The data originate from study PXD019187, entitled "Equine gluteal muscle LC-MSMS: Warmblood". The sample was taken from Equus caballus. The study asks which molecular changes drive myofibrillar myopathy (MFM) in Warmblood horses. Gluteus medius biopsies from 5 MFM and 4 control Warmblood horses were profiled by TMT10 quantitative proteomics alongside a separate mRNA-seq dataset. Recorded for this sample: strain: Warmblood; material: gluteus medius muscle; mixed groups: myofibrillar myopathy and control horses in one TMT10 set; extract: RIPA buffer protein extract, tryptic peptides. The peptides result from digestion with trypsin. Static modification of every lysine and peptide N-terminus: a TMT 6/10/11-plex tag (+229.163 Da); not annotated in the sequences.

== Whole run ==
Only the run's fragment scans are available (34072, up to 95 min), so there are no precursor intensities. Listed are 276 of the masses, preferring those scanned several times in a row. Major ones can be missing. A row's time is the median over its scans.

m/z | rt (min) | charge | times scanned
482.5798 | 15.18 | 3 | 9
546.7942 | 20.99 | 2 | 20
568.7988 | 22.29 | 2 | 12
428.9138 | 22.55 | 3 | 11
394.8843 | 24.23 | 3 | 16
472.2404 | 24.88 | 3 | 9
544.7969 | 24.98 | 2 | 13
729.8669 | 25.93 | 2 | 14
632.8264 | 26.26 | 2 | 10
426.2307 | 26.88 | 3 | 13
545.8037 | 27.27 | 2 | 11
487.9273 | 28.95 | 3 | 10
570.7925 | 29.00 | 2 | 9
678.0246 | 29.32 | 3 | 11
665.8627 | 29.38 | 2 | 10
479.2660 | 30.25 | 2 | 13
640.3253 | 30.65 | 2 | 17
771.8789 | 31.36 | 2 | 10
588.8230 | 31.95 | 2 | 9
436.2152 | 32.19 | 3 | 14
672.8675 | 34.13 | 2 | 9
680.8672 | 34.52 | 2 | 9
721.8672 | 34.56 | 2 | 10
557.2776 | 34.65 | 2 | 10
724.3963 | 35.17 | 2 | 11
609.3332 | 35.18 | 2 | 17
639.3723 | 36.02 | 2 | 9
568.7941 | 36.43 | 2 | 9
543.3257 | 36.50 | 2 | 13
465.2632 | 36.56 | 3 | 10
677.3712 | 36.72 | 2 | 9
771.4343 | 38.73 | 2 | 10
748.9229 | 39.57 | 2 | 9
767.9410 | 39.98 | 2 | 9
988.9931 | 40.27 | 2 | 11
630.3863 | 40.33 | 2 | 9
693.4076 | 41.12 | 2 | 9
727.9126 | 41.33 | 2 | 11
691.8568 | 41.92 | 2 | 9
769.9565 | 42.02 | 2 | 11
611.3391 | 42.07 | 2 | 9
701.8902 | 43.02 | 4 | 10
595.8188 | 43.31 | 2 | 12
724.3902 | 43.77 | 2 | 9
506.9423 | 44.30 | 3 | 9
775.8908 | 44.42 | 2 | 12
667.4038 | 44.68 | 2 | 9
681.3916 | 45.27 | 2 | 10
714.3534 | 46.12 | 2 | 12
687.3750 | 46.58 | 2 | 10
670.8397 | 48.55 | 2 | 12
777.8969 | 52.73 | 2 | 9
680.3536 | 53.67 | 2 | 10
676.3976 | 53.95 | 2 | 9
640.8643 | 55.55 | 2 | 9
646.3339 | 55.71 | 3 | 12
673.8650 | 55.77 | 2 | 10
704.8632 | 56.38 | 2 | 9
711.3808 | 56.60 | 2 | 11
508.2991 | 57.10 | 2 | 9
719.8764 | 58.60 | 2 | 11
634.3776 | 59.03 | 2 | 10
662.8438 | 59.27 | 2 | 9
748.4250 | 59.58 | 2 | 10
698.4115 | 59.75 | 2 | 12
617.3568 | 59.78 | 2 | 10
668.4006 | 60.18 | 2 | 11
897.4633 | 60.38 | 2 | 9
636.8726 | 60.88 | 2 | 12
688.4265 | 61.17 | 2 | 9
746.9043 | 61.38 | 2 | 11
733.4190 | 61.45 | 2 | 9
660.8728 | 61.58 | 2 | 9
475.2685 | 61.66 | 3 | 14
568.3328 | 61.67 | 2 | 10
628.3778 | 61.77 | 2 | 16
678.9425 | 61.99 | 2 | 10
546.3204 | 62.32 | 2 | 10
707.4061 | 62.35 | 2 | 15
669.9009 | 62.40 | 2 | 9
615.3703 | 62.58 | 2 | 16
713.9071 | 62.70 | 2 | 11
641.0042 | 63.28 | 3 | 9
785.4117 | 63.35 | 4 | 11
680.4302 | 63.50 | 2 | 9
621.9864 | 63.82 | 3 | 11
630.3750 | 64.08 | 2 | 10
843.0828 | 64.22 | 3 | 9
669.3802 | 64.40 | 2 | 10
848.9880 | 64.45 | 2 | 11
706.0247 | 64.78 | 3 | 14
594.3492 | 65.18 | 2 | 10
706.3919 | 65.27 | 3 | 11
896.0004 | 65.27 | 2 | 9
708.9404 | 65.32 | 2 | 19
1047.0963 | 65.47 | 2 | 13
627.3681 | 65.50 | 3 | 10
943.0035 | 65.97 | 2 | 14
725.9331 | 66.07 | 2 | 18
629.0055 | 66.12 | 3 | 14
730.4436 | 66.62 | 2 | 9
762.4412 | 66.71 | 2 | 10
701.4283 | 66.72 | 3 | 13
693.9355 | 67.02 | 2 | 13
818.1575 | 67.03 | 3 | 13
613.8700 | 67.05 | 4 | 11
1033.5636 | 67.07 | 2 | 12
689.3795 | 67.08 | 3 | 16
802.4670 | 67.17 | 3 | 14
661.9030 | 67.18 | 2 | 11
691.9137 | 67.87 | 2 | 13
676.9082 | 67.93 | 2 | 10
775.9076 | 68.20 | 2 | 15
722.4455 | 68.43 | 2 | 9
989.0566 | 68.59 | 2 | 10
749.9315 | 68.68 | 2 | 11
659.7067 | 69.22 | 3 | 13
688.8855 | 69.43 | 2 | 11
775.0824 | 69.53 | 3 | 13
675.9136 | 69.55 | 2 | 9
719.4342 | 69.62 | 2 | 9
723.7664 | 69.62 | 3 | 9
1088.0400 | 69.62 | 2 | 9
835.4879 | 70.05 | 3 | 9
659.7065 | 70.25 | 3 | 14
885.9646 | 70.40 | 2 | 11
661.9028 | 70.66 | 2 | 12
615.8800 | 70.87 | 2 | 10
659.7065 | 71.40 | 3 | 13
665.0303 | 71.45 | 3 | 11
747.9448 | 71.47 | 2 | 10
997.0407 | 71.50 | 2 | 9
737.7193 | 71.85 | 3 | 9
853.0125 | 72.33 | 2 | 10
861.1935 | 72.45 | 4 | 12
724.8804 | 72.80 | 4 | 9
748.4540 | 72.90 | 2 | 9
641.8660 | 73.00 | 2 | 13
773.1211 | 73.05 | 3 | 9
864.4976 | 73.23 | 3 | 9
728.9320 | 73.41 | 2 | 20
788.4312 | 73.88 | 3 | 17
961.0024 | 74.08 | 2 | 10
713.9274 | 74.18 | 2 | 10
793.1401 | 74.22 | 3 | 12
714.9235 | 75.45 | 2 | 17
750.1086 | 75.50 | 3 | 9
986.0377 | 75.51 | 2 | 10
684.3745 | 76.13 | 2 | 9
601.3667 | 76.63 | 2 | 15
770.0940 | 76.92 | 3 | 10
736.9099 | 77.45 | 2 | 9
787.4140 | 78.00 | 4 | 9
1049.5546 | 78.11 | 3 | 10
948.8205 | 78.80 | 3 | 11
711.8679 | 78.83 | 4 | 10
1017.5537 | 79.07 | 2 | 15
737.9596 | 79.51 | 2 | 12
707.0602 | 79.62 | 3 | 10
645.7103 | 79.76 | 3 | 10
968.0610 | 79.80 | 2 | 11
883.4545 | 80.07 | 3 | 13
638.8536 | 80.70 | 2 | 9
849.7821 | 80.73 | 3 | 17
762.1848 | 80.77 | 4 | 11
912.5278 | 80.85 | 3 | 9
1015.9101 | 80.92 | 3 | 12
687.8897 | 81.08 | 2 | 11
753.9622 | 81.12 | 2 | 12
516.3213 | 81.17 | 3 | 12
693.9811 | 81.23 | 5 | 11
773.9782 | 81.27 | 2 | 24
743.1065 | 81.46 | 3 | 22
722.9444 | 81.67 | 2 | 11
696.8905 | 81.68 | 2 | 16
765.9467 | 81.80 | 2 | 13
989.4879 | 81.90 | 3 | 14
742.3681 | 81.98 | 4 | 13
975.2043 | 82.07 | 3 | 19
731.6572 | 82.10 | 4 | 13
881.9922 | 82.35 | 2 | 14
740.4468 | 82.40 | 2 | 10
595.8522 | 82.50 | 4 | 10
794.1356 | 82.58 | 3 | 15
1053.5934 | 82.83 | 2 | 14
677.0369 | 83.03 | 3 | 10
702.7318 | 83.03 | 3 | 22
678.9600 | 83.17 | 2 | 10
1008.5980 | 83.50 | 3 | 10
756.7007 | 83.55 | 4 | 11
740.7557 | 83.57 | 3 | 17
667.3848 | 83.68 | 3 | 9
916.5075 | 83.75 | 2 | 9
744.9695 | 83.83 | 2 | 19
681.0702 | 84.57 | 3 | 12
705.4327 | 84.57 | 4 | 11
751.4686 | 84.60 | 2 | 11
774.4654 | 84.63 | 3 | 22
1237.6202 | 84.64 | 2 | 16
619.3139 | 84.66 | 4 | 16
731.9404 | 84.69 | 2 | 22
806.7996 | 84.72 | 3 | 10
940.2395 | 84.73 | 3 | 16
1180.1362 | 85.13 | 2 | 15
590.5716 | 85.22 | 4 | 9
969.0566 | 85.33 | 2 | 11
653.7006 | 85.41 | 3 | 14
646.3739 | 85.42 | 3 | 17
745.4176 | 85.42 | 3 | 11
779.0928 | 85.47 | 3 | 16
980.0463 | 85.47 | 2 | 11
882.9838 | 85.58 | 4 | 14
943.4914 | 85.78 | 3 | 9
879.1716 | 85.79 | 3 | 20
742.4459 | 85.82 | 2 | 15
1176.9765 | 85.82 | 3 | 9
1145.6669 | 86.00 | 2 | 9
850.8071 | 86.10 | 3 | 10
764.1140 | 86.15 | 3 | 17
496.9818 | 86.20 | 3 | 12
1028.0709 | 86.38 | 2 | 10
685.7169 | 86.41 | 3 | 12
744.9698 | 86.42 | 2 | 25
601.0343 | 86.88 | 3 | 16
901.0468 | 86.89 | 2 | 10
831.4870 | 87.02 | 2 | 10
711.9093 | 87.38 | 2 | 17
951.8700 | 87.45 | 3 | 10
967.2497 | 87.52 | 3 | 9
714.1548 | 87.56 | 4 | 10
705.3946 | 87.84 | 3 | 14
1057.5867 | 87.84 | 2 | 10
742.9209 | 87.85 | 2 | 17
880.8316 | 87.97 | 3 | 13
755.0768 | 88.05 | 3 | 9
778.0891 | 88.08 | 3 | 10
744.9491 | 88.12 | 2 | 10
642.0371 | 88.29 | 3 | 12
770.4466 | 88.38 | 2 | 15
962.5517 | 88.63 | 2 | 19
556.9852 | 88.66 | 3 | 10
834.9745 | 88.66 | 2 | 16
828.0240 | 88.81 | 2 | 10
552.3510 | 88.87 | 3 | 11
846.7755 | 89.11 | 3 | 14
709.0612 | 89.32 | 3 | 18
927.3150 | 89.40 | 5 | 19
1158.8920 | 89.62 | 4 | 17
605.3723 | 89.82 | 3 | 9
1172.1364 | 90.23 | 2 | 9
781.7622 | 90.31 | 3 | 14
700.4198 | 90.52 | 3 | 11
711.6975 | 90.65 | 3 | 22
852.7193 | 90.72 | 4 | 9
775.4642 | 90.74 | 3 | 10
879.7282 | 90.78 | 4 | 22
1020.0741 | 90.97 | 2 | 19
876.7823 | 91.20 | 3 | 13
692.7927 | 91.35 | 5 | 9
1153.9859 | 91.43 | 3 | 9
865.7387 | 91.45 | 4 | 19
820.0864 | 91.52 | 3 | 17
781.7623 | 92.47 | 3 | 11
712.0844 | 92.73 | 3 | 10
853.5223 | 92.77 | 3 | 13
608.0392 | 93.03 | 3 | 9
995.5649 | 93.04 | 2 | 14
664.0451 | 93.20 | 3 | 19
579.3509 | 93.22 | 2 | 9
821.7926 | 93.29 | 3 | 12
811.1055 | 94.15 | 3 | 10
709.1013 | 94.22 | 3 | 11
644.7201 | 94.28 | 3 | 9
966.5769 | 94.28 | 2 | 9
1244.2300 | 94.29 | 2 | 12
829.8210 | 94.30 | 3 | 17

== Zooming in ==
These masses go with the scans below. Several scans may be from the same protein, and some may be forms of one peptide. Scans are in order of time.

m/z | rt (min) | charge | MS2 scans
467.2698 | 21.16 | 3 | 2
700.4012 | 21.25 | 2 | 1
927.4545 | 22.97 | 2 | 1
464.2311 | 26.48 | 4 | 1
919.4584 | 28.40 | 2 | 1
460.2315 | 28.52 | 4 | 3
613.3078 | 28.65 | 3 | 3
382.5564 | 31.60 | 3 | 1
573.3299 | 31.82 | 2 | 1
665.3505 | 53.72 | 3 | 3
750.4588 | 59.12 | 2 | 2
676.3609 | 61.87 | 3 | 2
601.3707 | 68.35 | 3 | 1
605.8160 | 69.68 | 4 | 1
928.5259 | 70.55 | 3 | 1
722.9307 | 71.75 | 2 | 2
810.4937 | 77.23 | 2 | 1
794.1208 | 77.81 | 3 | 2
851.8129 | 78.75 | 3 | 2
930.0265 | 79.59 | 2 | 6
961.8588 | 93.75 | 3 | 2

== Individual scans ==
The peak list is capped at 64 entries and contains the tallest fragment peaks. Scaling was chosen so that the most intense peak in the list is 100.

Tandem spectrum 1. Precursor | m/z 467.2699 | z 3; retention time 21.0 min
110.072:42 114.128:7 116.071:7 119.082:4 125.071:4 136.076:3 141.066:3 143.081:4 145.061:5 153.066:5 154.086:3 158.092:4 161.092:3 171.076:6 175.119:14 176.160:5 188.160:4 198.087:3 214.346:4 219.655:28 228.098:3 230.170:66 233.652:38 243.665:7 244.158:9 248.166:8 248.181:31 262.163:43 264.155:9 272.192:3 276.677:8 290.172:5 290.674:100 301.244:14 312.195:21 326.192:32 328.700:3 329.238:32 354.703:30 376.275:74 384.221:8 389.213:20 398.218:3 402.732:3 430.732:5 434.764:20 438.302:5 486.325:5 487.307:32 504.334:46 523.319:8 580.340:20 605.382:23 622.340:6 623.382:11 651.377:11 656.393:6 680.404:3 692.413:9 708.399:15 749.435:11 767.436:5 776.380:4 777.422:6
ID: VHGGAGSTQK
Estimated probability: 99%
Competing matches: n/a
Source protein: PDZ and LIM domain protein 3 (PDLIM3, F6RZN9)
What each peak is:
110.072: immonium H
145.061: GS internal
230.170: whole tag
233.652: b2^2
244.158: y2-NH3^2
262.163: b3^2
290.674: b4^2
301.244: a1
326.192: b5^2
329.238: b1
354.703: b6^2
376.275: y1
389.213: b7-H2O^2
398.218: b7^2
438.302: a2
486.325: y2-H2O
487.307: y2-NH3
504.334: y2
523.319: b3
580.340: b4
605.382: y3
623.382: a5
651.377: b5
680.404: a6
692.413: y4
708.399: b6
749.435: y5
777.422: b7-H2O

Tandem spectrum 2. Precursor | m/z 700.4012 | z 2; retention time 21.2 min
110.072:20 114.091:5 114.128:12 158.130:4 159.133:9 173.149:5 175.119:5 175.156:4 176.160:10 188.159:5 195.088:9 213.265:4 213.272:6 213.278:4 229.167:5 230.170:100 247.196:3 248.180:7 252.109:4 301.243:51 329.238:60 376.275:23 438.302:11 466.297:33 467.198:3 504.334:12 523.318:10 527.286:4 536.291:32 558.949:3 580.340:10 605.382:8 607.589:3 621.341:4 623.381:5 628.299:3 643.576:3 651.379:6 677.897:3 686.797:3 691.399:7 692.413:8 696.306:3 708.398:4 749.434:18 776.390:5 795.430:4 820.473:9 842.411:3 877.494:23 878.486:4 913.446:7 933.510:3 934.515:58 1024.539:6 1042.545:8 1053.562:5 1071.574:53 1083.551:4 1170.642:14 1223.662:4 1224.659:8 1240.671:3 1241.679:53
The same neutral mass as scan 1, in a different charge state and at about the same time. The peaks in common include that scan's b4, b5, b6, y1, y2, y3, y4 and y5.
ID: VHGGAGSTQK
Estimated probability: 99%
Competing matches: n/a
Source protein: PDZ and LIM domain protein 3 (PDLIM3, F6RZN9)
What each peak is:
110.072: immonium H
195.088: HG internal
230.170: whole tag
252.109: HGG internal
301.243: a1
329.238: b1
376.275: y1
438.302: a2
466.297: b2
504.334: y2
523.318: b3
527.286: y9-H2O^2
536.291: y9^2
580.340: b4
605.382: y3
623.381: a5
651.379: b5
691.399: prec-H2O^2
692.413: y4
708.398: b6
749.434: y5
795.430: b7
820.473: y6
877.494: y7
934.515: y8
1024.539: b9
1053.562: y9-H2O
1071.574: y9

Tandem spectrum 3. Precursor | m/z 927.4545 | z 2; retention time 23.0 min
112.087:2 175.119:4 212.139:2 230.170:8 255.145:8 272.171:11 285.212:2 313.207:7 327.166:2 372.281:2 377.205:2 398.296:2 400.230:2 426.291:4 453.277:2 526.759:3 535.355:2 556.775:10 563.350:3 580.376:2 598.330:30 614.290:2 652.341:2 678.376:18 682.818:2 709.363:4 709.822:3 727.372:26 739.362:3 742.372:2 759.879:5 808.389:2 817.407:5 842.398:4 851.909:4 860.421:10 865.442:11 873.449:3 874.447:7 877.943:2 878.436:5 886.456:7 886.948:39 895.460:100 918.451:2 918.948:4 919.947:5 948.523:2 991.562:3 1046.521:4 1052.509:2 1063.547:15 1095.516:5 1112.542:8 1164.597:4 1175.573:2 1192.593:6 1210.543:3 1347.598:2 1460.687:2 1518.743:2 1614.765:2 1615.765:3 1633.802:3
ID: M(ox)LHDNRDEPTQPR
Estimated probability: 99%
Competing matches: n/a
Source protein: PDZ and LIM domain protein 3 (PDLIM3, F6RZN9)
What each peak is:
112.087: immonium R-NH3
175.119: y1
230.170: whole tag
255.145: y2-NH3
272.171: y2
327.166: PTQ internal
377.205: b1
400.230: y3
426.291: b2-CH4SO
556.775: y9^2
563.350: b3-CH4SO
598.330: y5
614.290: y10^2
678.376: b4-CH4SO
682.818: y11^2
709.363: y6-H2O
727.372: y6
739.362: y12^2
742.372: b4
842.398: y7
895.460: prec-CH4SO^2
918.451: prec-H2O^2
918.948: prec-NH3^2
948.523: b6-CH4SO
1063.547: b7-CH4SO
1095.516: y9-NH3
1112.542: y9
1192.593: b8-CH4SO
1210.543: y10-NH3
1347.598: y11-NH3
1460.687: y12-NH3
1518.743: b11-CH4SO

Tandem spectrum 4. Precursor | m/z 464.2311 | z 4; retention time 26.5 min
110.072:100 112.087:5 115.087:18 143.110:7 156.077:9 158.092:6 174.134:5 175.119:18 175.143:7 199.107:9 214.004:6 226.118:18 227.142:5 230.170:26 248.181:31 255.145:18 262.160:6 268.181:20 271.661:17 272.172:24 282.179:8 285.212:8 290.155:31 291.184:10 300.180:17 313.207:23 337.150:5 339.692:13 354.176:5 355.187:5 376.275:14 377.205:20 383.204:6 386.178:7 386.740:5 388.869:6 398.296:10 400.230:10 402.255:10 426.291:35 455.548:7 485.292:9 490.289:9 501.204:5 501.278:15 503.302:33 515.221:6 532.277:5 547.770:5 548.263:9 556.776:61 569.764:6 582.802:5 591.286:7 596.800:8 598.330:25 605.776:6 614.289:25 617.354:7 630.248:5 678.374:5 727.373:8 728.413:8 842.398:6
The same neutral mass as scan 3, at another charge, but 4 min later. The peaks in common include scan 3's y1, y2, y3, y5, y6, y7, y9^2 and y10^2.
ID: M(ox)LHDNRDEPTQPR
Estimated probability: 99%
Competing matches: n/a
Source protein: PDZ and LIM domain protein 3 (PDLIM3, F6RZN9)
What each peak is:
110.072: immonium H
112.087: immonium R-NH3
158.092: y1-NH3
175.119: y1
199.107: PT internal
226.118: QP internal
230.170: whole tag
255.145: y2-NH3
272.172: y2
355.187: y6-H2O^2
377.205: b1
383.204: y3-NH3
386.178: DNR internal
400.230: y3
426.291: b2-CH4SO
455.548: y11^3
490.289: b2
501.204: DNRD internal
501.278: y4
515.221: NRDE internal
547.770: y9-H2O^2
548.263: y9-NH3^2
556.776: y9^2
598.330: y5
605.776: y10-NH3^2
614.289: y10^2
678.374: b4-CH4SO
727.373: y6
842.398: y7

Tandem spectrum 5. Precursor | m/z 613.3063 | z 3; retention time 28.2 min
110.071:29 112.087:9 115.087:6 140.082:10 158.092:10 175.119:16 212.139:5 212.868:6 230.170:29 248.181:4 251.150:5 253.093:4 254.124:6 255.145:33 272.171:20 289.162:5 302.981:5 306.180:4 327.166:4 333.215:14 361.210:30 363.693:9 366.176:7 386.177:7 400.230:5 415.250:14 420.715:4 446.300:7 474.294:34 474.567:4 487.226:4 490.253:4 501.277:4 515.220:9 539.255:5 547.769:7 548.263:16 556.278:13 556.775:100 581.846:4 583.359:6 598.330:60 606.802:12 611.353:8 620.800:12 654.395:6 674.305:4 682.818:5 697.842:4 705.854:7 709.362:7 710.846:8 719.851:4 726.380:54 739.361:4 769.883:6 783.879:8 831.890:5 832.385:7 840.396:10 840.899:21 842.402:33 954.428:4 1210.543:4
Against scan 3, the neutral mass is about 16.00 Da lighter. The peaks in common include that scan's y1, y2, y3, y5, y7, y9^2, y11^2 and y12^2. Shifted by that mass: that scan's b1 to 361.210, b4 to 726.380.
ID: MLHDNRDEPTQPR
Estimated probability: 99%
Competing matches: n/a
Source protein: PDZ and LIM domain protein 3 (PDLIM3, F6RZN9)
What each peak is:
110.071: immonium H
112.087: immonium R-NH3
158.092: y1-NH3
175.119: y1
230.170: whole tag
251.150: LH internal
253.093: HD internal
255.145: y2-NH3
272.171: y2
306.180: b3^2
327.166: PTQ internal
333.215: a1
361.210: b1
363.693: b4^2
366.176: LHD internal
386.177: DNR internal
400.230: y3
420.715: b5^2
446.300: a2
474.294: b2
490.253: b6-NH3^2
501.277: y4
515.220: NRDE internal
547.769: b7-NH3^2
548.263: y9-NH3^2
556.278: b7^2
556.775: y9^2
583.359: a3
598.330: y5
611.353: b3
620.800: b8^2
674.305: y11-NH3^2
682.818: y11^2
709.362: y6-H2O
710.846: b10-H2O^2
719.851: b10^2
726.380: b4
739.361: y12^2
783.879: b11^2
842.402: y7
1210.543: y10-NH3

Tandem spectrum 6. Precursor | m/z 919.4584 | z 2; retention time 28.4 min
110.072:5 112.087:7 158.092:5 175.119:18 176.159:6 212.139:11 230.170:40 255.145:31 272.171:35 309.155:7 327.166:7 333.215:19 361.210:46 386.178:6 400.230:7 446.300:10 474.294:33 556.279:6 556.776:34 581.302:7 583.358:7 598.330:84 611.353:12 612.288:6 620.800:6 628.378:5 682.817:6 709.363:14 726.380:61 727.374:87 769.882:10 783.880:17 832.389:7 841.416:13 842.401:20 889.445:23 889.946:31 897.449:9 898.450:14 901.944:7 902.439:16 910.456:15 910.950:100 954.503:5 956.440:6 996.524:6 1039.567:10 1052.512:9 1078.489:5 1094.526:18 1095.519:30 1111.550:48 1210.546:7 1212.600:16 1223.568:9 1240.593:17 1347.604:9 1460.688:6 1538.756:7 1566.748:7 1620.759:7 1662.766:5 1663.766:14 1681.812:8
The same neutral mass as scan 5, in a different charge state and at about the same time. The peaks in common include that scan's b11^2, y1, y2, y3, y5, y7, y9^2 and y11^2.
ID: MLHDNRDEPTQPR
Estimated probability: 99%
Competing matches: n/a
Source protein: PDZ and LIM domain protein 3 (PDLIM3, F6RZN9)
What each peak is:
110.072: immonium H
112.087: immonium R-NH3
158.092: y1-NH3
175.119: y1
230.170: whole tag
255.145: y2-NH3
272.171: y2
309.155: PTQ-H2O internal
327.166: PTQ internal
333.215: a1
361.210: b1
386.178: DNR internal
400.230: y3
446.300: a2
474.294: b2
556.279: b7^2
556.776: y9^2
581.302: y5-NH3
583.358: a3
598.330: y5
611.353: b3
612.288: b8-NH3^2
620.800: b8^2
682.817: y11^2
709.363: y6-H2O
726.380: b4
727.374: y6
783.880: b11^2
842.401: y7
910.456: prec-H2O^2
910.950: prec-NH3^2
996.524: b6
1094.526: b7-NH3
1095.519: y9-NH3
1111.550: b7
1210.546: y10-NH3
1212.600: a8
1223.568: b8-NH3
1240.593: b8
1347.604: y11-NH3
1460.688: y12-NH3
1538.756: a11
1566.748: b11

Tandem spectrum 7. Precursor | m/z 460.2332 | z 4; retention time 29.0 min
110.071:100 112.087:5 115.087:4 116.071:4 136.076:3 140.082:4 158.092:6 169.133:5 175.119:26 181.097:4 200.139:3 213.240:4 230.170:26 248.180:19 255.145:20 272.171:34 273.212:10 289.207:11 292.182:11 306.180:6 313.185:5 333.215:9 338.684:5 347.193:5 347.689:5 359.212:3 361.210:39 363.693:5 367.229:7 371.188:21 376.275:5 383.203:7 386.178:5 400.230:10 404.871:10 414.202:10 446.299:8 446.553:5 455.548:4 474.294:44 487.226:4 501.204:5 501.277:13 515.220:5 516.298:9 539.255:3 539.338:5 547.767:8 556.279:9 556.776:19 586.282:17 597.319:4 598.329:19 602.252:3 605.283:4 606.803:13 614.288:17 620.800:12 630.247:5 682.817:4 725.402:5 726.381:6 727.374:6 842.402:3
The same neutral mass as scan 6, in a different charge state. The peaks in common include scan 6's y1, y2, y3, y5, y6, y7, y9^2 and y11^2.
ID: MLHDNRDEPTQPR
Estimated probability: 99%
Competing matches: n/a
Source protein: PDZ and LIM domain protein 3 (PDLIM3, F6RZN9)
What each peak is:
110.071: immonium H
112.087: immonium R-NH3
158.092: y1-NH3
175.119: y1
230.170: whole tag
255.145: y2-NH3
272.171: y2
306.180: b3^2
333.215: a1
361.210: b1
363.693: b4^2
371.188: b7^3
383.203: y3-NH3
386.178: DNR internal
400.230: y3
414.202: b8^3
446.299: a2
446.553: b9^3
455.548: y11^3
474.294: b2
501.204: DNRD internal
501.277: y4
515.220: NRDE internal
547.767: b7-NH3^2
556.279: b7^2
556.776: y9^2
598.329: y5
605.283: y10-H2O^2
614.288: y10^2
620.800: b8^2
682.817: y11^2
726.381: b4
727.374: y6
842.402: y7

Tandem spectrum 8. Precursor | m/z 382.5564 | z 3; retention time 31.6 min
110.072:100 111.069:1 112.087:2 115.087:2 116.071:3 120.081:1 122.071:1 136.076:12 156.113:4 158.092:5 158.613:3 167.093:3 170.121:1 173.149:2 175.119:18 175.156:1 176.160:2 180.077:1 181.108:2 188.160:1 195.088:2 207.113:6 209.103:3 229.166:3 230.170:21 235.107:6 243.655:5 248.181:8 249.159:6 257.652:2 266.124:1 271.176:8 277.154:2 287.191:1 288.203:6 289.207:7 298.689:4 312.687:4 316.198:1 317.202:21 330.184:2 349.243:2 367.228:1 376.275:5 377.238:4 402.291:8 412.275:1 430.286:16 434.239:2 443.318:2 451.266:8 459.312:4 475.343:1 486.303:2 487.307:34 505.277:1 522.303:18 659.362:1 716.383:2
ID: SLGHAYIR
Estimated probability: 99%
Competing matches: n/a
Source protein: Palmitoyl-protein thioesterase ABHD10, mitochondrial (ABHD10, F6ZNA7)
What each peak is:
110.072: immonium H
112.087: immonium R-NH3
136.076: immonium Y
158.092: y1-NH3
167.093: GH-CO internal
175.119: y1
181.108: HA-CO internal
195.088: GH internal
207.113: AY-CO internal
209.103: HA internal
230.170: whole tag
235.107: AY internal
249.159: YI-CO internal
266.124: GHA internal
271.176: y2-NH3
277.154: YI internal
288.203: y2
289.207: a1
312.687: b4^2
317.202: b1
330.184: y5^2
402.291: a2
412.275: b2-H2O
430.286: b2
434.239: y3-NH3
451.266: y3
459.312: a3
487.307: b3
505.277: y4-NH3
522.303: y4
659.362: y5
716.383: y6

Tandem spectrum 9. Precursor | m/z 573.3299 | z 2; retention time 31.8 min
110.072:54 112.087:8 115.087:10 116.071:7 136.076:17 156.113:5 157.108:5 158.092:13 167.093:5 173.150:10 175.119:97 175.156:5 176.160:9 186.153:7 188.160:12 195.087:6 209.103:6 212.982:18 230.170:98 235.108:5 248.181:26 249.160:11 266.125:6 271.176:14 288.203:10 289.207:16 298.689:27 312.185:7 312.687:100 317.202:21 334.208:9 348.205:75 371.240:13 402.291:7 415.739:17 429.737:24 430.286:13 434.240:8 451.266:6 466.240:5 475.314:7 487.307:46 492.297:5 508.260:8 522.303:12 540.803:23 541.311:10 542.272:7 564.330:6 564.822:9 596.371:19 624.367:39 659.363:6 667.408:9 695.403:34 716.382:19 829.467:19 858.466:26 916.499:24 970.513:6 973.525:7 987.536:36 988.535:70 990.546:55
The same neutral mass as scan 8, at another charge and at about the same time. The peaks in common include that scan's b3, b4^2, y1, y2, y3, y4, y5 and y6.
ID: SLGHAYIR
Estimated probability: 99%
Competing matches: n/a
Source protein: Palmitoyl-protein thioesterase ABHD10, mitochondrial (ABHD10, F6ZNA7)
What each peak is:
110.072: immonium H
112.087: immonium R-NH3
136.076: immonium Y
157.108: y1-H2O
158.092: y1-NH3
167.093: GH-CO internal
175.119: y1
195.087: GH internal
209.103: HA internal
230.170: whole tag
235.108: AY internal
266.125: GHA internal
271.176: y2-NH3
288.203: y2
289.207: a1
312.687: b4^2
317.202: b1
348.205: b5^2
402.291: a2
429.737: b6^2
430.286: b2
434.240: y3-NH3
451.266: y3
487.307: b3
522.303: y4
564.330: prec-H2O^2
564.822: prec-NH3^2
596.371: a4
624.367: b4
659.363: y5
667.408: a5
695.403: b5
716.382: y6
829.467: y7
858.466: b6

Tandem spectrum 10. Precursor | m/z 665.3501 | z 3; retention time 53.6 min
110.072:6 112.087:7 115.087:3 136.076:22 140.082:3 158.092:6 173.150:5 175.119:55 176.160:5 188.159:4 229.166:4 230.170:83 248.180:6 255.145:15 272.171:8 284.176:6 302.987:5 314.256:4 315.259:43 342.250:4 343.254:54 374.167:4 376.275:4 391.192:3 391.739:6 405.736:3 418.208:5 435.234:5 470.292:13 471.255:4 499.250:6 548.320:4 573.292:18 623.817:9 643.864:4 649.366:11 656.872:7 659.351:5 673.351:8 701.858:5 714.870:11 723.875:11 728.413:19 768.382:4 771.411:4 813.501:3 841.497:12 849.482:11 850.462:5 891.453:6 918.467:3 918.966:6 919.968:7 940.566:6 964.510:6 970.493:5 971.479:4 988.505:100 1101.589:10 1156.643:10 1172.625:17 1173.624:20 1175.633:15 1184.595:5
ID: TRPPEGYDTVTLYPR
Estimated probability: 99%
Competing matches: n/a
Source protein: PDZ and LIM domain protein 3 (PDLIM3, F6RZN9)
What each peak is:
112.087: immonium R-NH3
136.076: immonium Y
158.092: y1-NH3
175.119: y1
230.170: whole tag
255.145: y2-NH3
272.171: y2
284.176: b3-NH3^2
405.736: b5^2
418.208: y3-NH3
435.234: y3
470.292: b2-NH3
548.320: y4
573.292: b8^2
623.817: b9^2
649.366: y5
659.351: prec-H2O^3
673.351: b10^2
714.870: b11-H2O^2
723.875: b11^2
771.411: b12-H2O^2
849.482: y7
850.462: b6-NH3
964.510: y8
1184.595: y10
Looks chimeric with: LPSSNLVTDR [z=2] - y3 391.192, b5 728.413, b6 841.497, y8 891.453, b7 940.566, y9 988.505, b9 1156.643

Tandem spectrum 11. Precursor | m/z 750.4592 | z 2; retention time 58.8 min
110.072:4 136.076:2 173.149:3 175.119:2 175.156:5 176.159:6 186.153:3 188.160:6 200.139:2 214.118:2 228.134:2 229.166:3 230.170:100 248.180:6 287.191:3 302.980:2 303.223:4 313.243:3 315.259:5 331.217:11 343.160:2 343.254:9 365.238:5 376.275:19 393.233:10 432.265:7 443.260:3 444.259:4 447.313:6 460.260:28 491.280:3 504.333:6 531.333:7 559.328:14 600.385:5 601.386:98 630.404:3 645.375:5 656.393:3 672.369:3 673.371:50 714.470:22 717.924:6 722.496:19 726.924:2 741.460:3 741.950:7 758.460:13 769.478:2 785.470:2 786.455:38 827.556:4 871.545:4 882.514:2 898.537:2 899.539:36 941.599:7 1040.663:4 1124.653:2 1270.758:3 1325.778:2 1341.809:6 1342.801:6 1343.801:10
ID: TEVNILPGAK
Estimated probability: 99%
Competing matches: n/a
Source protein: Inter-alpha-trypsin inhibitor heavy chain 2 (ITIH2, F7DAF6)
What each peak is:
200.139: NI-CO internal
214.118: VN internal
228.134: NI internal
230.170: whole tag
303.223: a1
331.217: b1
343.160: EVN internal
376.275: y1
432.265: a2
447.313: y2
460.260: b2
504.333: y3
531.333: a3
559.328: b3
601.386: y4
645.375: a4
673.371: b4
714.470: y5
741.460: prec-H2O^2
741.950: prec-NH3^2
758.460: a5
786.455: b5
827.556: y6
871.545: a6
882.514: b6-NH3
899.539: b6
941.599: y7
1040.663: y8
1124.653: b9

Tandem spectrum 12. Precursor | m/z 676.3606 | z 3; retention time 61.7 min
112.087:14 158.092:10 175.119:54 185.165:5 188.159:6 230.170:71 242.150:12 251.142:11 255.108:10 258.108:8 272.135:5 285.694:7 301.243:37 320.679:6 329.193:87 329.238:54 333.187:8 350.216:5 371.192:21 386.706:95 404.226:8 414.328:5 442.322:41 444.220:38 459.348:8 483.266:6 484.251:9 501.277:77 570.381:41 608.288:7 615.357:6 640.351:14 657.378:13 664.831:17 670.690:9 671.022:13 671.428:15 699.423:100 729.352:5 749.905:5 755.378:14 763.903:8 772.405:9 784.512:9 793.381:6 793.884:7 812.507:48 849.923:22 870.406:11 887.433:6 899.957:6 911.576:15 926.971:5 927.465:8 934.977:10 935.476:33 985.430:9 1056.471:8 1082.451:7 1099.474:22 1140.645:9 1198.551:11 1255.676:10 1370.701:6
ID: VLQELVNDDDRPAGTR
Estimated probability: 99%
Competing matches: n/a
Source protein: PDZ and LIM domain protein 3 (PDLIM3, F6RZN9)
What each peak is:
112.087: immonium R-NH3
158.092: y1-NH3
175.119: y1
230.170: whole tag
242.150: LQ internal
251.142: y5^2
258.108: QE internal
272.135: DR internal
301.243: a1
320.679: y6-NH3^2
329.193: y6^2
329.238: b1
333.187: y3
371.192: LQE internal
386.706: y7^2
404.226: y4
414.328: a2
442.322: b2
444.220: y8^2
483.266: y5-H2O
484.251: y5-NH3
501.277: y5
570.381: b3
608.288: y11^2
640.351: y6-NH3
657.378: y6
664.831: y12^2
670.690: prec-NH3^3
671.022: prec-NH3^3 isotope
671.428: a4
699.423: b4
729.352: y13^2
755.378: y7-NH3
763.903: b11^2
772.405: y7
784.512: a5
793.381: y14^2
793.884: y14^2 isotope
812.507: b5
849.923: y15^2
870.406: y8-NH3
887.433: y8
911.576: b6
985.430: y9-NH3
1099.474: y10-NH3
1140.645: b8
1198.551: y11-NH3
1255.676: b9
1370.701: b10

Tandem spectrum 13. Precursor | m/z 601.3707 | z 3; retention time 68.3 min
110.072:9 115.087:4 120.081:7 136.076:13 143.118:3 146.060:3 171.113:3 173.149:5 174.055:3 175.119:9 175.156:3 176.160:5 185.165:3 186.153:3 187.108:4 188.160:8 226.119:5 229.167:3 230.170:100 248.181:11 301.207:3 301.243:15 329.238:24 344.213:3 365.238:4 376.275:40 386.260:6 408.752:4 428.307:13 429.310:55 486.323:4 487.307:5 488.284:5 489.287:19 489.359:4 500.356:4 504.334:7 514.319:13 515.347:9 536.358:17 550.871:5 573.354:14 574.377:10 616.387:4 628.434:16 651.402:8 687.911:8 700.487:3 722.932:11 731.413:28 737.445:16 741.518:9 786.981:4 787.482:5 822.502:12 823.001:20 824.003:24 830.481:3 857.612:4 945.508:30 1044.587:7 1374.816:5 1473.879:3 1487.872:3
ID: VVSTDVDVILRK
Estimated probability: 98%
Competing matches: n/a
Source protein: Palmitoyl-protein thioesterase ABHD10, mitochondrial (ABHD10, F6ZNA7)
What each peak is:
187.108: VS internal
230.170: whole tag
301.243: a1
329.238: b1
376.275: y1
428.307: b2
429.310: y5^2
536.358: y7^2
616.387: b4
628.434: y3-NH3
687.911: y10^2
731.413: b5
737.445: y11^2
741.518: y4-NH3
830.481: b6
857.612: y5
945.508: b7
1374.816: y10
1473.879: y11

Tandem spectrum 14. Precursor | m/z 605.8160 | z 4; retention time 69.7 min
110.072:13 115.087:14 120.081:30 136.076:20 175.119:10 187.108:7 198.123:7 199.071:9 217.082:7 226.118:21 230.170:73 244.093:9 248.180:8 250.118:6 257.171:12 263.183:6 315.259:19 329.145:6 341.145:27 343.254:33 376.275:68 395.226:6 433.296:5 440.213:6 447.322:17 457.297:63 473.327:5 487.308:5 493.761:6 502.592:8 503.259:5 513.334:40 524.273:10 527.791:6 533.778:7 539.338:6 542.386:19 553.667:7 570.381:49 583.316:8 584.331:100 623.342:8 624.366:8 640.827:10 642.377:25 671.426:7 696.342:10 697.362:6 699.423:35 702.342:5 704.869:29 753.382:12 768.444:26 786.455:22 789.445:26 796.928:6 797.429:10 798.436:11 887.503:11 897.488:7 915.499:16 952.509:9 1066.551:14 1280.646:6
ID: INLESEPQDVNYFEHK
Estimated probability: 99%
Competing matches: n/a
Source protein: PDZ and LIM domain protein 3 (PDLIM3, F6RZN9)
What each peak is:
110.072: immonium H
120.081: immonium F
136.076: immonium Y
198.123: PQ-CO internal
199.071: ES-H2O internal
217.082: ES internal
226.118: PQ internal
230.170: whole tag
244.093: QD internal
257.171: y2^2
315.259: a1
329.145: DVN internal
341.145: PQD internal
343.254: b1
376.275: y1
395.226: y4^2
440.213: PQDV internal
457.297: b2
502.592: y10^3
513.334: y2
533.778: y6^2
542.386: a3
570.381: b3
583.316: y7^2
624.366: y3-H2O
640.827: y8^2
642.377: y3
671.426: a4
696.342: y9-NH3^2
699.423: b4
753.382: y10^2
768.444: b5-H2O
786.455: b5
789.445: y4
887.503: a6
897.488: b6-H2O
915.499: b6
952.509: y5
1066.551: y6
1280.646: y8

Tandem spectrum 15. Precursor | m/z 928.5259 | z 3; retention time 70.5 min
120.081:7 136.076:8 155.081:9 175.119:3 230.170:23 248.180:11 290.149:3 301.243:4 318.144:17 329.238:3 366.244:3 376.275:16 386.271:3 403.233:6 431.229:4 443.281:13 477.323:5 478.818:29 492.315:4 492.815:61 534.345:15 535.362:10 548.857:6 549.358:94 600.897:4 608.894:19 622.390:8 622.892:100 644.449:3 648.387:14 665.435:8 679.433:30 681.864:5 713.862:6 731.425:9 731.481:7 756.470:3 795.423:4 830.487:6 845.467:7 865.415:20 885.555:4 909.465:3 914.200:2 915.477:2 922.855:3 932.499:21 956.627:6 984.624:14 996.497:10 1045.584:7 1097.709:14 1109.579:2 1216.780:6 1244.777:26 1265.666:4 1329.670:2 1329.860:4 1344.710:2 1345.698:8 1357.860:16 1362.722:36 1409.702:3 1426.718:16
ID: GKSPGVIFIPGYISNM(ox)NGTK
Estimated probability: 99%
Competing matches: n/a
Source protein: Palmitoyl-protein thioesterase ABHD10, mitochondrial (ABHD10, F6ZNA7)
What each peak is:
120.081: immonium F
136.076: immonium Y
155.081: PG internal
230.170: whole tag
318.144: PGY internal
366.244: b3^2
376.275: y1
431.229: IPGY internal
443.281: b5^2
477.323: y2
492.815: b6^2
534.345: y3
549.358: b7^2
622.892: b8^2
644.449: b2
648.387: y4
679.433: b9^2
681.864: y11-CH4SO^2
713.862: y11^2
731.425: y5-CH4SO
731.481: b3
756.470: b11^2
795.423: y5
845.467: y6-CH4SO
885.555: b5
909.465: y6
922.855: prec-NH3^3
932.499: y7-CH4SO
956.627: a6
984.624: b6
996.497: y7
1045.584: y8-CH4SO
1097.709: b7
1109.579: y8
1216.780: a8
1244.777: b8
1265.666: y10-CH4SO
1329.670: y10
1329.860: a9
1357.860: b9
1362.722: y11-CH4SO
1409.702: y11-NH3
1426.718: y11

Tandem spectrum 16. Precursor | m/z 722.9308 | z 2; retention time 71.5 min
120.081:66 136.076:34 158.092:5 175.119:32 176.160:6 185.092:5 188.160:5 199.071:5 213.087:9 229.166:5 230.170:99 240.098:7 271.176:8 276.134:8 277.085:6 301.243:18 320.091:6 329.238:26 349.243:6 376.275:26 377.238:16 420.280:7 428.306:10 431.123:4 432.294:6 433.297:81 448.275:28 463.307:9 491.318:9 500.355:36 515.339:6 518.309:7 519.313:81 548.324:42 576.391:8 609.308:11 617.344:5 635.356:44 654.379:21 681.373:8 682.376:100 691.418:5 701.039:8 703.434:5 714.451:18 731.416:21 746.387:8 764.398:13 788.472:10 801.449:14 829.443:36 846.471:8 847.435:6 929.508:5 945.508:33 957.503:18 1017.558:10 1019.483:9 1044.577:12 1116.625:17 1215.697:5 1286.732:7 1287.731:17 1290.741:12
Relative to scan 13, the neutral mass is about 357.24 Da lighter. Shared peaks include that scan's b1, b2, b5 and b7. Moved by the same mass: scan 13's y10 to 1017.558 (y9 here), y11 to 1116.625 (y10 here).
ID: VVSTDVDVILR
Estimated probability: 99%
Competing matches: n/a
Source protein: Palmitoyl-protein thioesterase ABHD10, mitochondrial (ABHD10, F6ZNA7)
What each peak is:
158.092: y1-NH3
175.119: y1
230.170: whole tag
271.176: y2-NH3
301.243: a1
329.238: b1
428.306: b2
500.355: y4
515.339: b3
714.451: y6
731.416: b5
945.508: b7
1017.558: y9
1044.577: b8
1116.625: y10

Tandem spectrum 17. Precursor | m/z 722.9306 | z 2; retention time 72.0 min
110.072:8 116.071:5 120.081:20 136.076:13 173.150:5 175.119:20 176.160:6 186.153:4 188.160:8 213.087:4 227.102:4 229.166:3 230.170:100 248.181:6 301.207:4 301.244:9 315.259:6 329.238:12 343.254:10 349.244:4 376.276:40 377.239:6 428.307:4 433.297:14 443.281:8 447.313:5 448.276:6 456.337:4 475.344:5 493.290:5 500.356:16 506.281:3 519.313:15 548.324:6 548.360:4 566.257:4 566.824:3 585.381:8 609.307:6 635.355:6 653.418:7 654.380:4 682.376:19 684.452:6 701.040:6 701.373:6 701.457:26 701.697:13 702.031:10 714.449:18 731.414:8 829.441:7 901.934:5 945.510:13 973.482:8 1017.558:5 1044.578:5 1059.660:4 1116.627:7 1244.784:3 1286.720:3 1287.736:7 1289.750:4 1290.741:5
Same precursor as scan 16. The peaks in common include that scan's b5, b7, b8, y1, y4, y6, y9 and y10.
ID: VVSTDVDVILR
Estimated probability: 99%
Competing matches: n/a
Source protein: Palmitoyl-protein thioesterase ABHD10, mitochondrial (ABHD10, F6ZNA7)
What each peak is:
175.119: y1
230.170: whole tag
301.244: a1
329.238: b1
428.307: b2
500.356: y4
714.449: y6
731.414: b5
945.510: b7
1017.558: y9
1044.578: b8
1116.627: y10

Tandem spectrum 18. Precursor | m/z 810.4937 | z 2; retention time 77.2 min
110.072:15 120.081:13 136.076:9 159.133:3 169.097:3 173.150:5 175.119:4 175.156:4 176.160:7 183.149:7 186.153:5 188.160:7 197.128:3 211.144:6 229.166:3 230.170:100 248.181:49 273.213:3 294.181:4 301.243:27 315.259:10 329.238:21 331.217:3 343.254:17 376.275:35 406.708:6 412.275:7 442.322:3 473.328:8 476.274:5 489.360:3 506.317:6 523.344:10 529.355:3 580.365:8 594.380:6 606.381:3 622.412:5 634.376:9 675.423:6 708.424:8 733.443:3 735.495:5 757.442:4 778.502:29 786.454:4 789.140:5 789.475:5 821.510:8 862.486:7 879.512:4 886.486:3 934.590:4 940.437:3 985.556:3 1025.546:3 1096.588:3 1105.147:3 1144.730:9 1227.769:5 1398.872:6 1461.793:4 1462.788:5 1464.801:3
ID: VM(ox)PLIIQGFK
Estimated probability: 99%
Competing matches: n/a
Source protein: Selenide, water dikinase 1 (SEPHS1, F7CD67)
What each peak is:
120.081: immonium F
230.170: whole tag
301.243: a1
329.238: b1
376.275: y1
412.275: b2-CH4SO
476.274: b2
506.317: y2-NH3
523.344: y2
580.365: y3
622.412: b4-CH4SO
708.424: y4
735.495: b5-CH4SO
778.502: prec-CH4SO^2
821.510: y5
934.590: y6
1144.730: y8
1227.769: y9-CH4SO

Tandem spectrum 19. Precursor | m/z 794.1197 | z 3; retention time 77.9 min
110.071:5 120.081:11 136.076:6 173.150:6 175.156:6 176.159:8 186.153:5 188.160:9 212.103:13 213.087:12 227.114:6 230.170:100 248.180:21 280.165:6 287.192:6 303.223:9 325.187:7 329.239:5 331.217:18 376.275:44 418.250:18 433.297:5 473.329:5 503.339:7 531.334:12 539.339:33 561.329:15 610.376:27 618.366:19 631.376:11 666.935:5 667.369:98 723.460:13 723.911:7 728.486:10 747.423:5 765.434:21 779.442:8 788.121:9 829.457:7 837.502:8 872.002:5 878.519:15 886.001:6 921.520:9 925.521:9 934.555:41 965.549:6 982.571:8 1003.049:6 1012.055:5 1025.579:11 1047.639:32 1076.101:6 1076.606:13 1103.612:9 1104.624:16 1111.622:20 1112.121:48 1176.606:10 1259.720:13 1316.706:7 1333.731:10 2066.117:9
ID: TSISFLSRPDLPNLAYK
Estimated probability: 99%
Competing matches: n/a
Source protein: Palmitoyl-protein thioesterase ABHD10, mitochondrial (ABHD10, F6ZNA7)
What each peak is:
120.081: immonium F
136.076: immonium Y
212.103: PN internal
213.087: PD internal
230.170: whole tag
303.223: a1
325.187: LPN internal
331.217: b1
376.275: y1
418.250: b2
503.339: a3
531.334: b3
539.339: y2
561.329: b8^2
610.376: y3
618.366: b4
667.369: b10^2
723.460: y4
723.911: b11^2
747.423: b5-H2O
765.434: b5
788.121: prec-H2O^3
829.457: b13^2
837.502: y5
878.519: b6
886.001: b14^2
921.520: b15^2
925.521: y14^2
934.555: y6
965.549: b7
1003.049: b16^2
1025.579: y16^2
1047.639: y7
1104.624: b8-NH3
1259.720: y9
1316.706: b10-NH3
1333.731: b10

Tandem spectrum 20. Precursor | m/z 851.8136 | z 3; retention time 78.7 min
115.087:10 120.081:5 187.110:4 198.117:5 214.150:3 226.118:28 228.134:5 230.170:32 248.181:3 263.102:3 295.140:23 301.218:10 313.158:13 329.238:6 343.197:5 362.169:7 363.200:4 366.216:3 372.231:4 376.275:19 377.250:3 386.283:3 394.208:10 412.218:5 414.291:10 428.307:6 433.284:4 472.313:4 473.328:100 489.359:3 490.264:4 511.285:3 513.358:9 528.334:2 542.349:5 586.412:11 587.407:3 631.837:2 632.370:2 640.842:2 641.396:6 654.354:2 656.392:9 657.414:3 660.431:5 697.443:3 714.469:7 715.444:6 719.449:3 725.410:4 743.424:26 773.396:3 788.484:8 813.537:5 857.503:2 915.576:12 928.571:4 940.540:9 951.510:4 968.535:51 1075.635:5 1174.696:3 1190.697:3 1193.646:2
ID: VVNNSPQPQSVVFDVQIPK
Estimated probability: 99%
Competing matches: n/a
Source protein: Inter-alpha-trypsin inhibitor heavy chain 2 (ITIH2, F7DAF6)
What each peak is:
120.081: immonium F
226.118: PQ internal
228.134: VQ internal
230.170: whole tag
263.102: FD internal
329.238: b1
362.169: VFD internal
376.275: y1
412.218: PQSV internal
428.307: b2
473.328: y2
511.285: PQSVV internal
542.349: b3
586.412: y3
656.392: b4
697.443: y4-NH3
714.469: y4
725.410: b5-H2O
743.424: b5
813.537: y5
928.571: y6
940.540: a7
951.510: b7-NH3
968.535: b7
1075.635: y7
1174.696: y8
1193.646: b9
Looks chimeric with: ALVFQPVTELK [z=2] - b2 414.291, y2 489.359, b3 513.358, b4 660.431, y4 719.449, b5 788.484, y6 915.576, y8 1190.697

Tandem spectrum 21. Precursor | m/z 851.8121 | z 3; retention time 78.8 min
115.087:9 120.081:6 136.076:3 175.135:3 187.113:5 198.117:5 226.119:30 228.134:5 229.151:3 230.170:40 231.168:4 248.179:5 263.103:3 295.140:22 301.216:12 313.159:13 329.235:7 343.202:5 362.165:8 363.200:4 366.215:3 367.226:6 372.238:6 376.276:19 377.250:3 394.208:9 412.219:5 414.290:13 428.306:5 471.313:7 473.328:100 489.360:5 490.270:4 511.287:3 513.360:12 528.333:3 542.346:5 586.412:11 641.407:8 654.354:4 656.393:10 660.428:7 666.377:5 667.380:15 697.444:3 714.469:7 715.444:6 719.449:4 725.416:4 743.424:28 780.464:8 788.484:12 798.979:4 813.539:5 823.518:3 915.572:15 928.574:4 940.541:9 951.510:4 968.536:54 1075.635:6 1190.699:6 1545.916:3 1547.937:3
The same precursor as scan 20 and at about the same time. The peaks in common include that scan's b7, y1, y2, y3, y4, y5, y6 and y7.
ID: VVNNSPQPQSVVFDVQIPK
Estimated probability: 99%
Competing matches: n/a
Source protein: Inter-alpha-trypsin inhibitor heavy chain 2 (ITIH2, F7DAF6)
What each peak is:
120.081: immonium F
226.119: PQ internal
228.134: VQ internal
230.170: whole tag
263.103: FD internal
329.235: b1
376.276: y1
412.219: PQSV internal
428.306: b2
473.328: y2
511.287: PQSVV internal
542.346: b3
586.412: y3
656.393: b4
697.444: y4-NH3
714.469: y4
725.416: b5-H2O
743.424: b5
813.539: y5
928.574: y6
940.541: a7
951.510: b7-NH3
968.536: b7
1075.635: y7
Looks chimeric with: ALVFQPVTELK [z=2] - b2 414.290, y2 489.360, b3 513.360, b4 660.428, y4 719.449, b5 788.484, y6 915.572, y8 1190.699

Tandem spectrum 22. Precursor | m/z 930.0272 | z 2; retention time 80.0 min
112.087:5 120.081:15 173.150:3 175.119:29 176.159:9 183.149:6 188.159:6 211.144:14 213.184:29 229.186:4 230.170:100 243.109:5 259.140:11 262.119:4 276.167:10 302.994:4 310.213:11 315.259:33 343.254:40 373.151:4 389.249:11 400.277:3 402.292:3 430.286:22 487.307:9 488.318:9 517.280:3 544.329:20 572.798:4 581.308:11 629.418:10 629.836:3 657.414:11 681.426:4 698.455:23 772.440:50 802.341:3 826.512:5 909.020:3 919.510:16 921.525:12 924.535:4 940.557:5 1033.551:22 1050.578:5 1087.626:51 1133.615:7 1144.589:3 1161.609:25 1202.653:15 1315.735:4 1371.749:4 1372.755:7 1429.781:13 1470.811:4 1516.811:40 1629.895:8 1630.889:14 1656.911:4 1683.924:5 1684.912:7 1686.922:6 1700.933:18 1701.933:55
ID: LSGGIDFNQPLVITR
Estimated probability: 99%
Competing matches: n/a
Source protein: PDZ and LIM domain protein 3 (PDLIM3, F6RZN9)
What each peak is:
112.087: immonium R-NH3
120.081: immonium F
175.119: y1
183.149: PL-CO internal
211.144: PL internal
230.170: whole tag
243.109: NQ internal
259.140: y2-NH3
262.119: FN internal
276.167: y2
310.213: PLV internal
315.259: a1
343.254: b1
389.249: y3
402.292: a2
430.286: b2
487.307: b3
488.318: y4
544.329: b4
629.418: a5
657.414: b5
681.426: y6-NH3
698.455: y6
772.440: b6
826.512: y7
919.510: b7
921.525: prec-NH3^2
940.557: y8
1033.551: b8
1087.626: y9
1133.615: a9
1144.589: b9-NH3
1161.609: b9
1202.653: y10
1315.735: y11
1371.749: b11
1372.755: y12
1429.781: y13
1470.811: b12
1516.811: y14

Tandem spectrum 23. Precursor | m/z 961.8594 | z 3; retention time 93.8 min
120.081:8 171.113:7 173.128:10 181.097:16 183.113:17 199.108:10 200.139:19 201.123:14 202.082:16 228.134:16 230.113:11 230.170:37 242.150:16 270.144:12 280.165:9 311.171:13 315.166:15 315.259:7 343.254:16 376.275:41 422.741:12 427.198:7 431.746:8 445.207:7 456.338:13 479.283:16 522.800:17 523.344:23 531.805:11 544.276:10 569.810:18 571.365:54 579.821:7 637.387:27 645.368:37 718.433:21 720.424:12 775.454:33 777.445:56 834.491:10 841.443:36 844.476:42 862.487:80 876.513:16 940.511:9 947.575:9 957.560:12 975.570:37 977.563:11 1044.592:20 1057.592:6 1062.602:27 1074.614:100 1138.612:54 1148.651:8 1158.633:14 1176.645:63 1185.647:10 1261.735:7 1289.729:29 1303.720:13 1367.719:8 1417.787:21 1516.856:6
ID: LLDFGSLSNLQVTQPTVGM(ox)NFK
Estimated probability: 99%
Competing matches: n/a
Source protein: Small ribosomal subunit protein eS17 (RPS17, A0A9L0TKZ7)
What each peak is:
120.081: immonium F
171.113: PT-CO internal
173.128: SL-CO internal
181.097: PT-H2O internal
183.113: SL-H2O internal
199.108: PT internal
200.139: NL-CO internal
201.123: SL internal
202.082: SN internal
228.134: NL internal
230.113: TQ internal
230.170: whole tag
242.150: LQ internal
315.166: LSN internal
315.259: a1
343.254: b1
376.275: y1
456.338: b2
523.344: y2
569.810: y8^2
571.365: b3
637.387: y3
718.433: b4
720.424: y4-CH4SO
775.454: b5
777.445: y5-CH4SO
834.491: a6
841.443: y5
844.476: b6-H2O
862.487: b6
876.513: y6-CH4SO
940.511: y6
947.575: a7
957.560: b7-H2O
975.570: b7
977.563: y7-CH4SO
1044.592: b8-H2O
1062.602: b8
1074.614: y8-CH4SO
1138.612: y8
1148.651: a9
1158.633: b9-H2O
1176.645: b9
1261.735: a10
1289.729: b10
1303.720: y10-CH4SO
1367.719: y10
1417.787: b11
1516.856: b12

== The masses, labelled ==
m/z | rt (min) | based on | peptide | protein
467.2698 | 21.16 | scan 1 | VHGGAGSTQK | PDLIM3
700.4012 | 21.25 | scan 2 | VHGGAGSTQK | PDLIM3
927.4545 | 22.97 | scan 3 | M(ox)LHDNRDEPTQPR | PDLIM3
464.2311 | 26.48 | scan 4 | M(ox)LHDNRDEPTQPR | PDLIM3
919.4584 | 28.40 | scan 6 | MLHDNRDEPTQPR | PDLIM3
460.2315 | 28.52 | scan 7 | MLHDNRDEPTQPR | PDLIM3
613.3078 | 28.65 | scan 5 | MLHDNRDEPTQPR | PDLIM3
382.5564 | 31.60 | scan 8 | SLGHAYIR | ABHD10
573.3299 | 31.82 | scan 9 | SLGHAYIR | ABHD10
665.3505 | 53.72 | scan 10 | TRPPEGYDTVTLYPR | PDLIM3
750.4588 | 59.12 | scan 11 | TEVNILPGAK | ITIH2
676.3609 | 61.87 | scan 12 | VLQELVNDDDRPAGTR | PDLIM3
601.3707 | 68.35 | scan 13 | VVSTDVDVILRK | ABHD10
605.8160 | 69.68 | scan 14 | INLESEPQDVNYFEHK | PDLIM3
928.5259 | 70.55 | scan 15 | GKSPGVIFIPGYISNM(ox)NGTK | ABHD10
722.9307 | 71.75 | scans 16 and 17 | VVSTDVDVILR | ABHD10
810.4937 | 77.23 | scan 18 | VM(ox)PLIIQGFK | SEPHS1
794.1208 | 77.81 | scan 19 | TSISFLSRPDLPNLAYK | ABHD10
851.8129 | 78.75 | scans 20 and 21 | VVNNSPQPQSVVFDVQIPK | ITIH2
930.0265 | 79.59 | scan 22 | LSGGIDFNQPLVITR | PDLIM3
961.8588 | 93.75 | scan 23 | LLDFGSLSNLQVTQPTVGM(ox)NFK | RPS17

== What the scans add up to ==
- Scans 1, 2, 3, 4, 5, 6, 7, 10, 12, 14 and 22: 6 peptides of PDZ and LIM domain protein 3 (PDLIM3, F6RZN9). These scans cover residues 17-31, 103-118, 148-160, 167-182, 191-200 and 259-273 of its 274 residues.
- Scans 8, 9, 13, 15, 16, 17 and 19: 5 peptides of Palmitoyl-protein thioesterase ABHD10, mitochondrial (ABHD10, F6ZNA7). These scans cover residues 53-69, 73-92, 102-109 and 264-275 of its 306 residues.
- Scans 11, 20 and 21: 2 peptides of Inter-alpha-trypsin inhibitor heavy chain 2 (ITIH2, F7DAF6). These scans cover residues 94-112 and 167-176 of its 946 residues.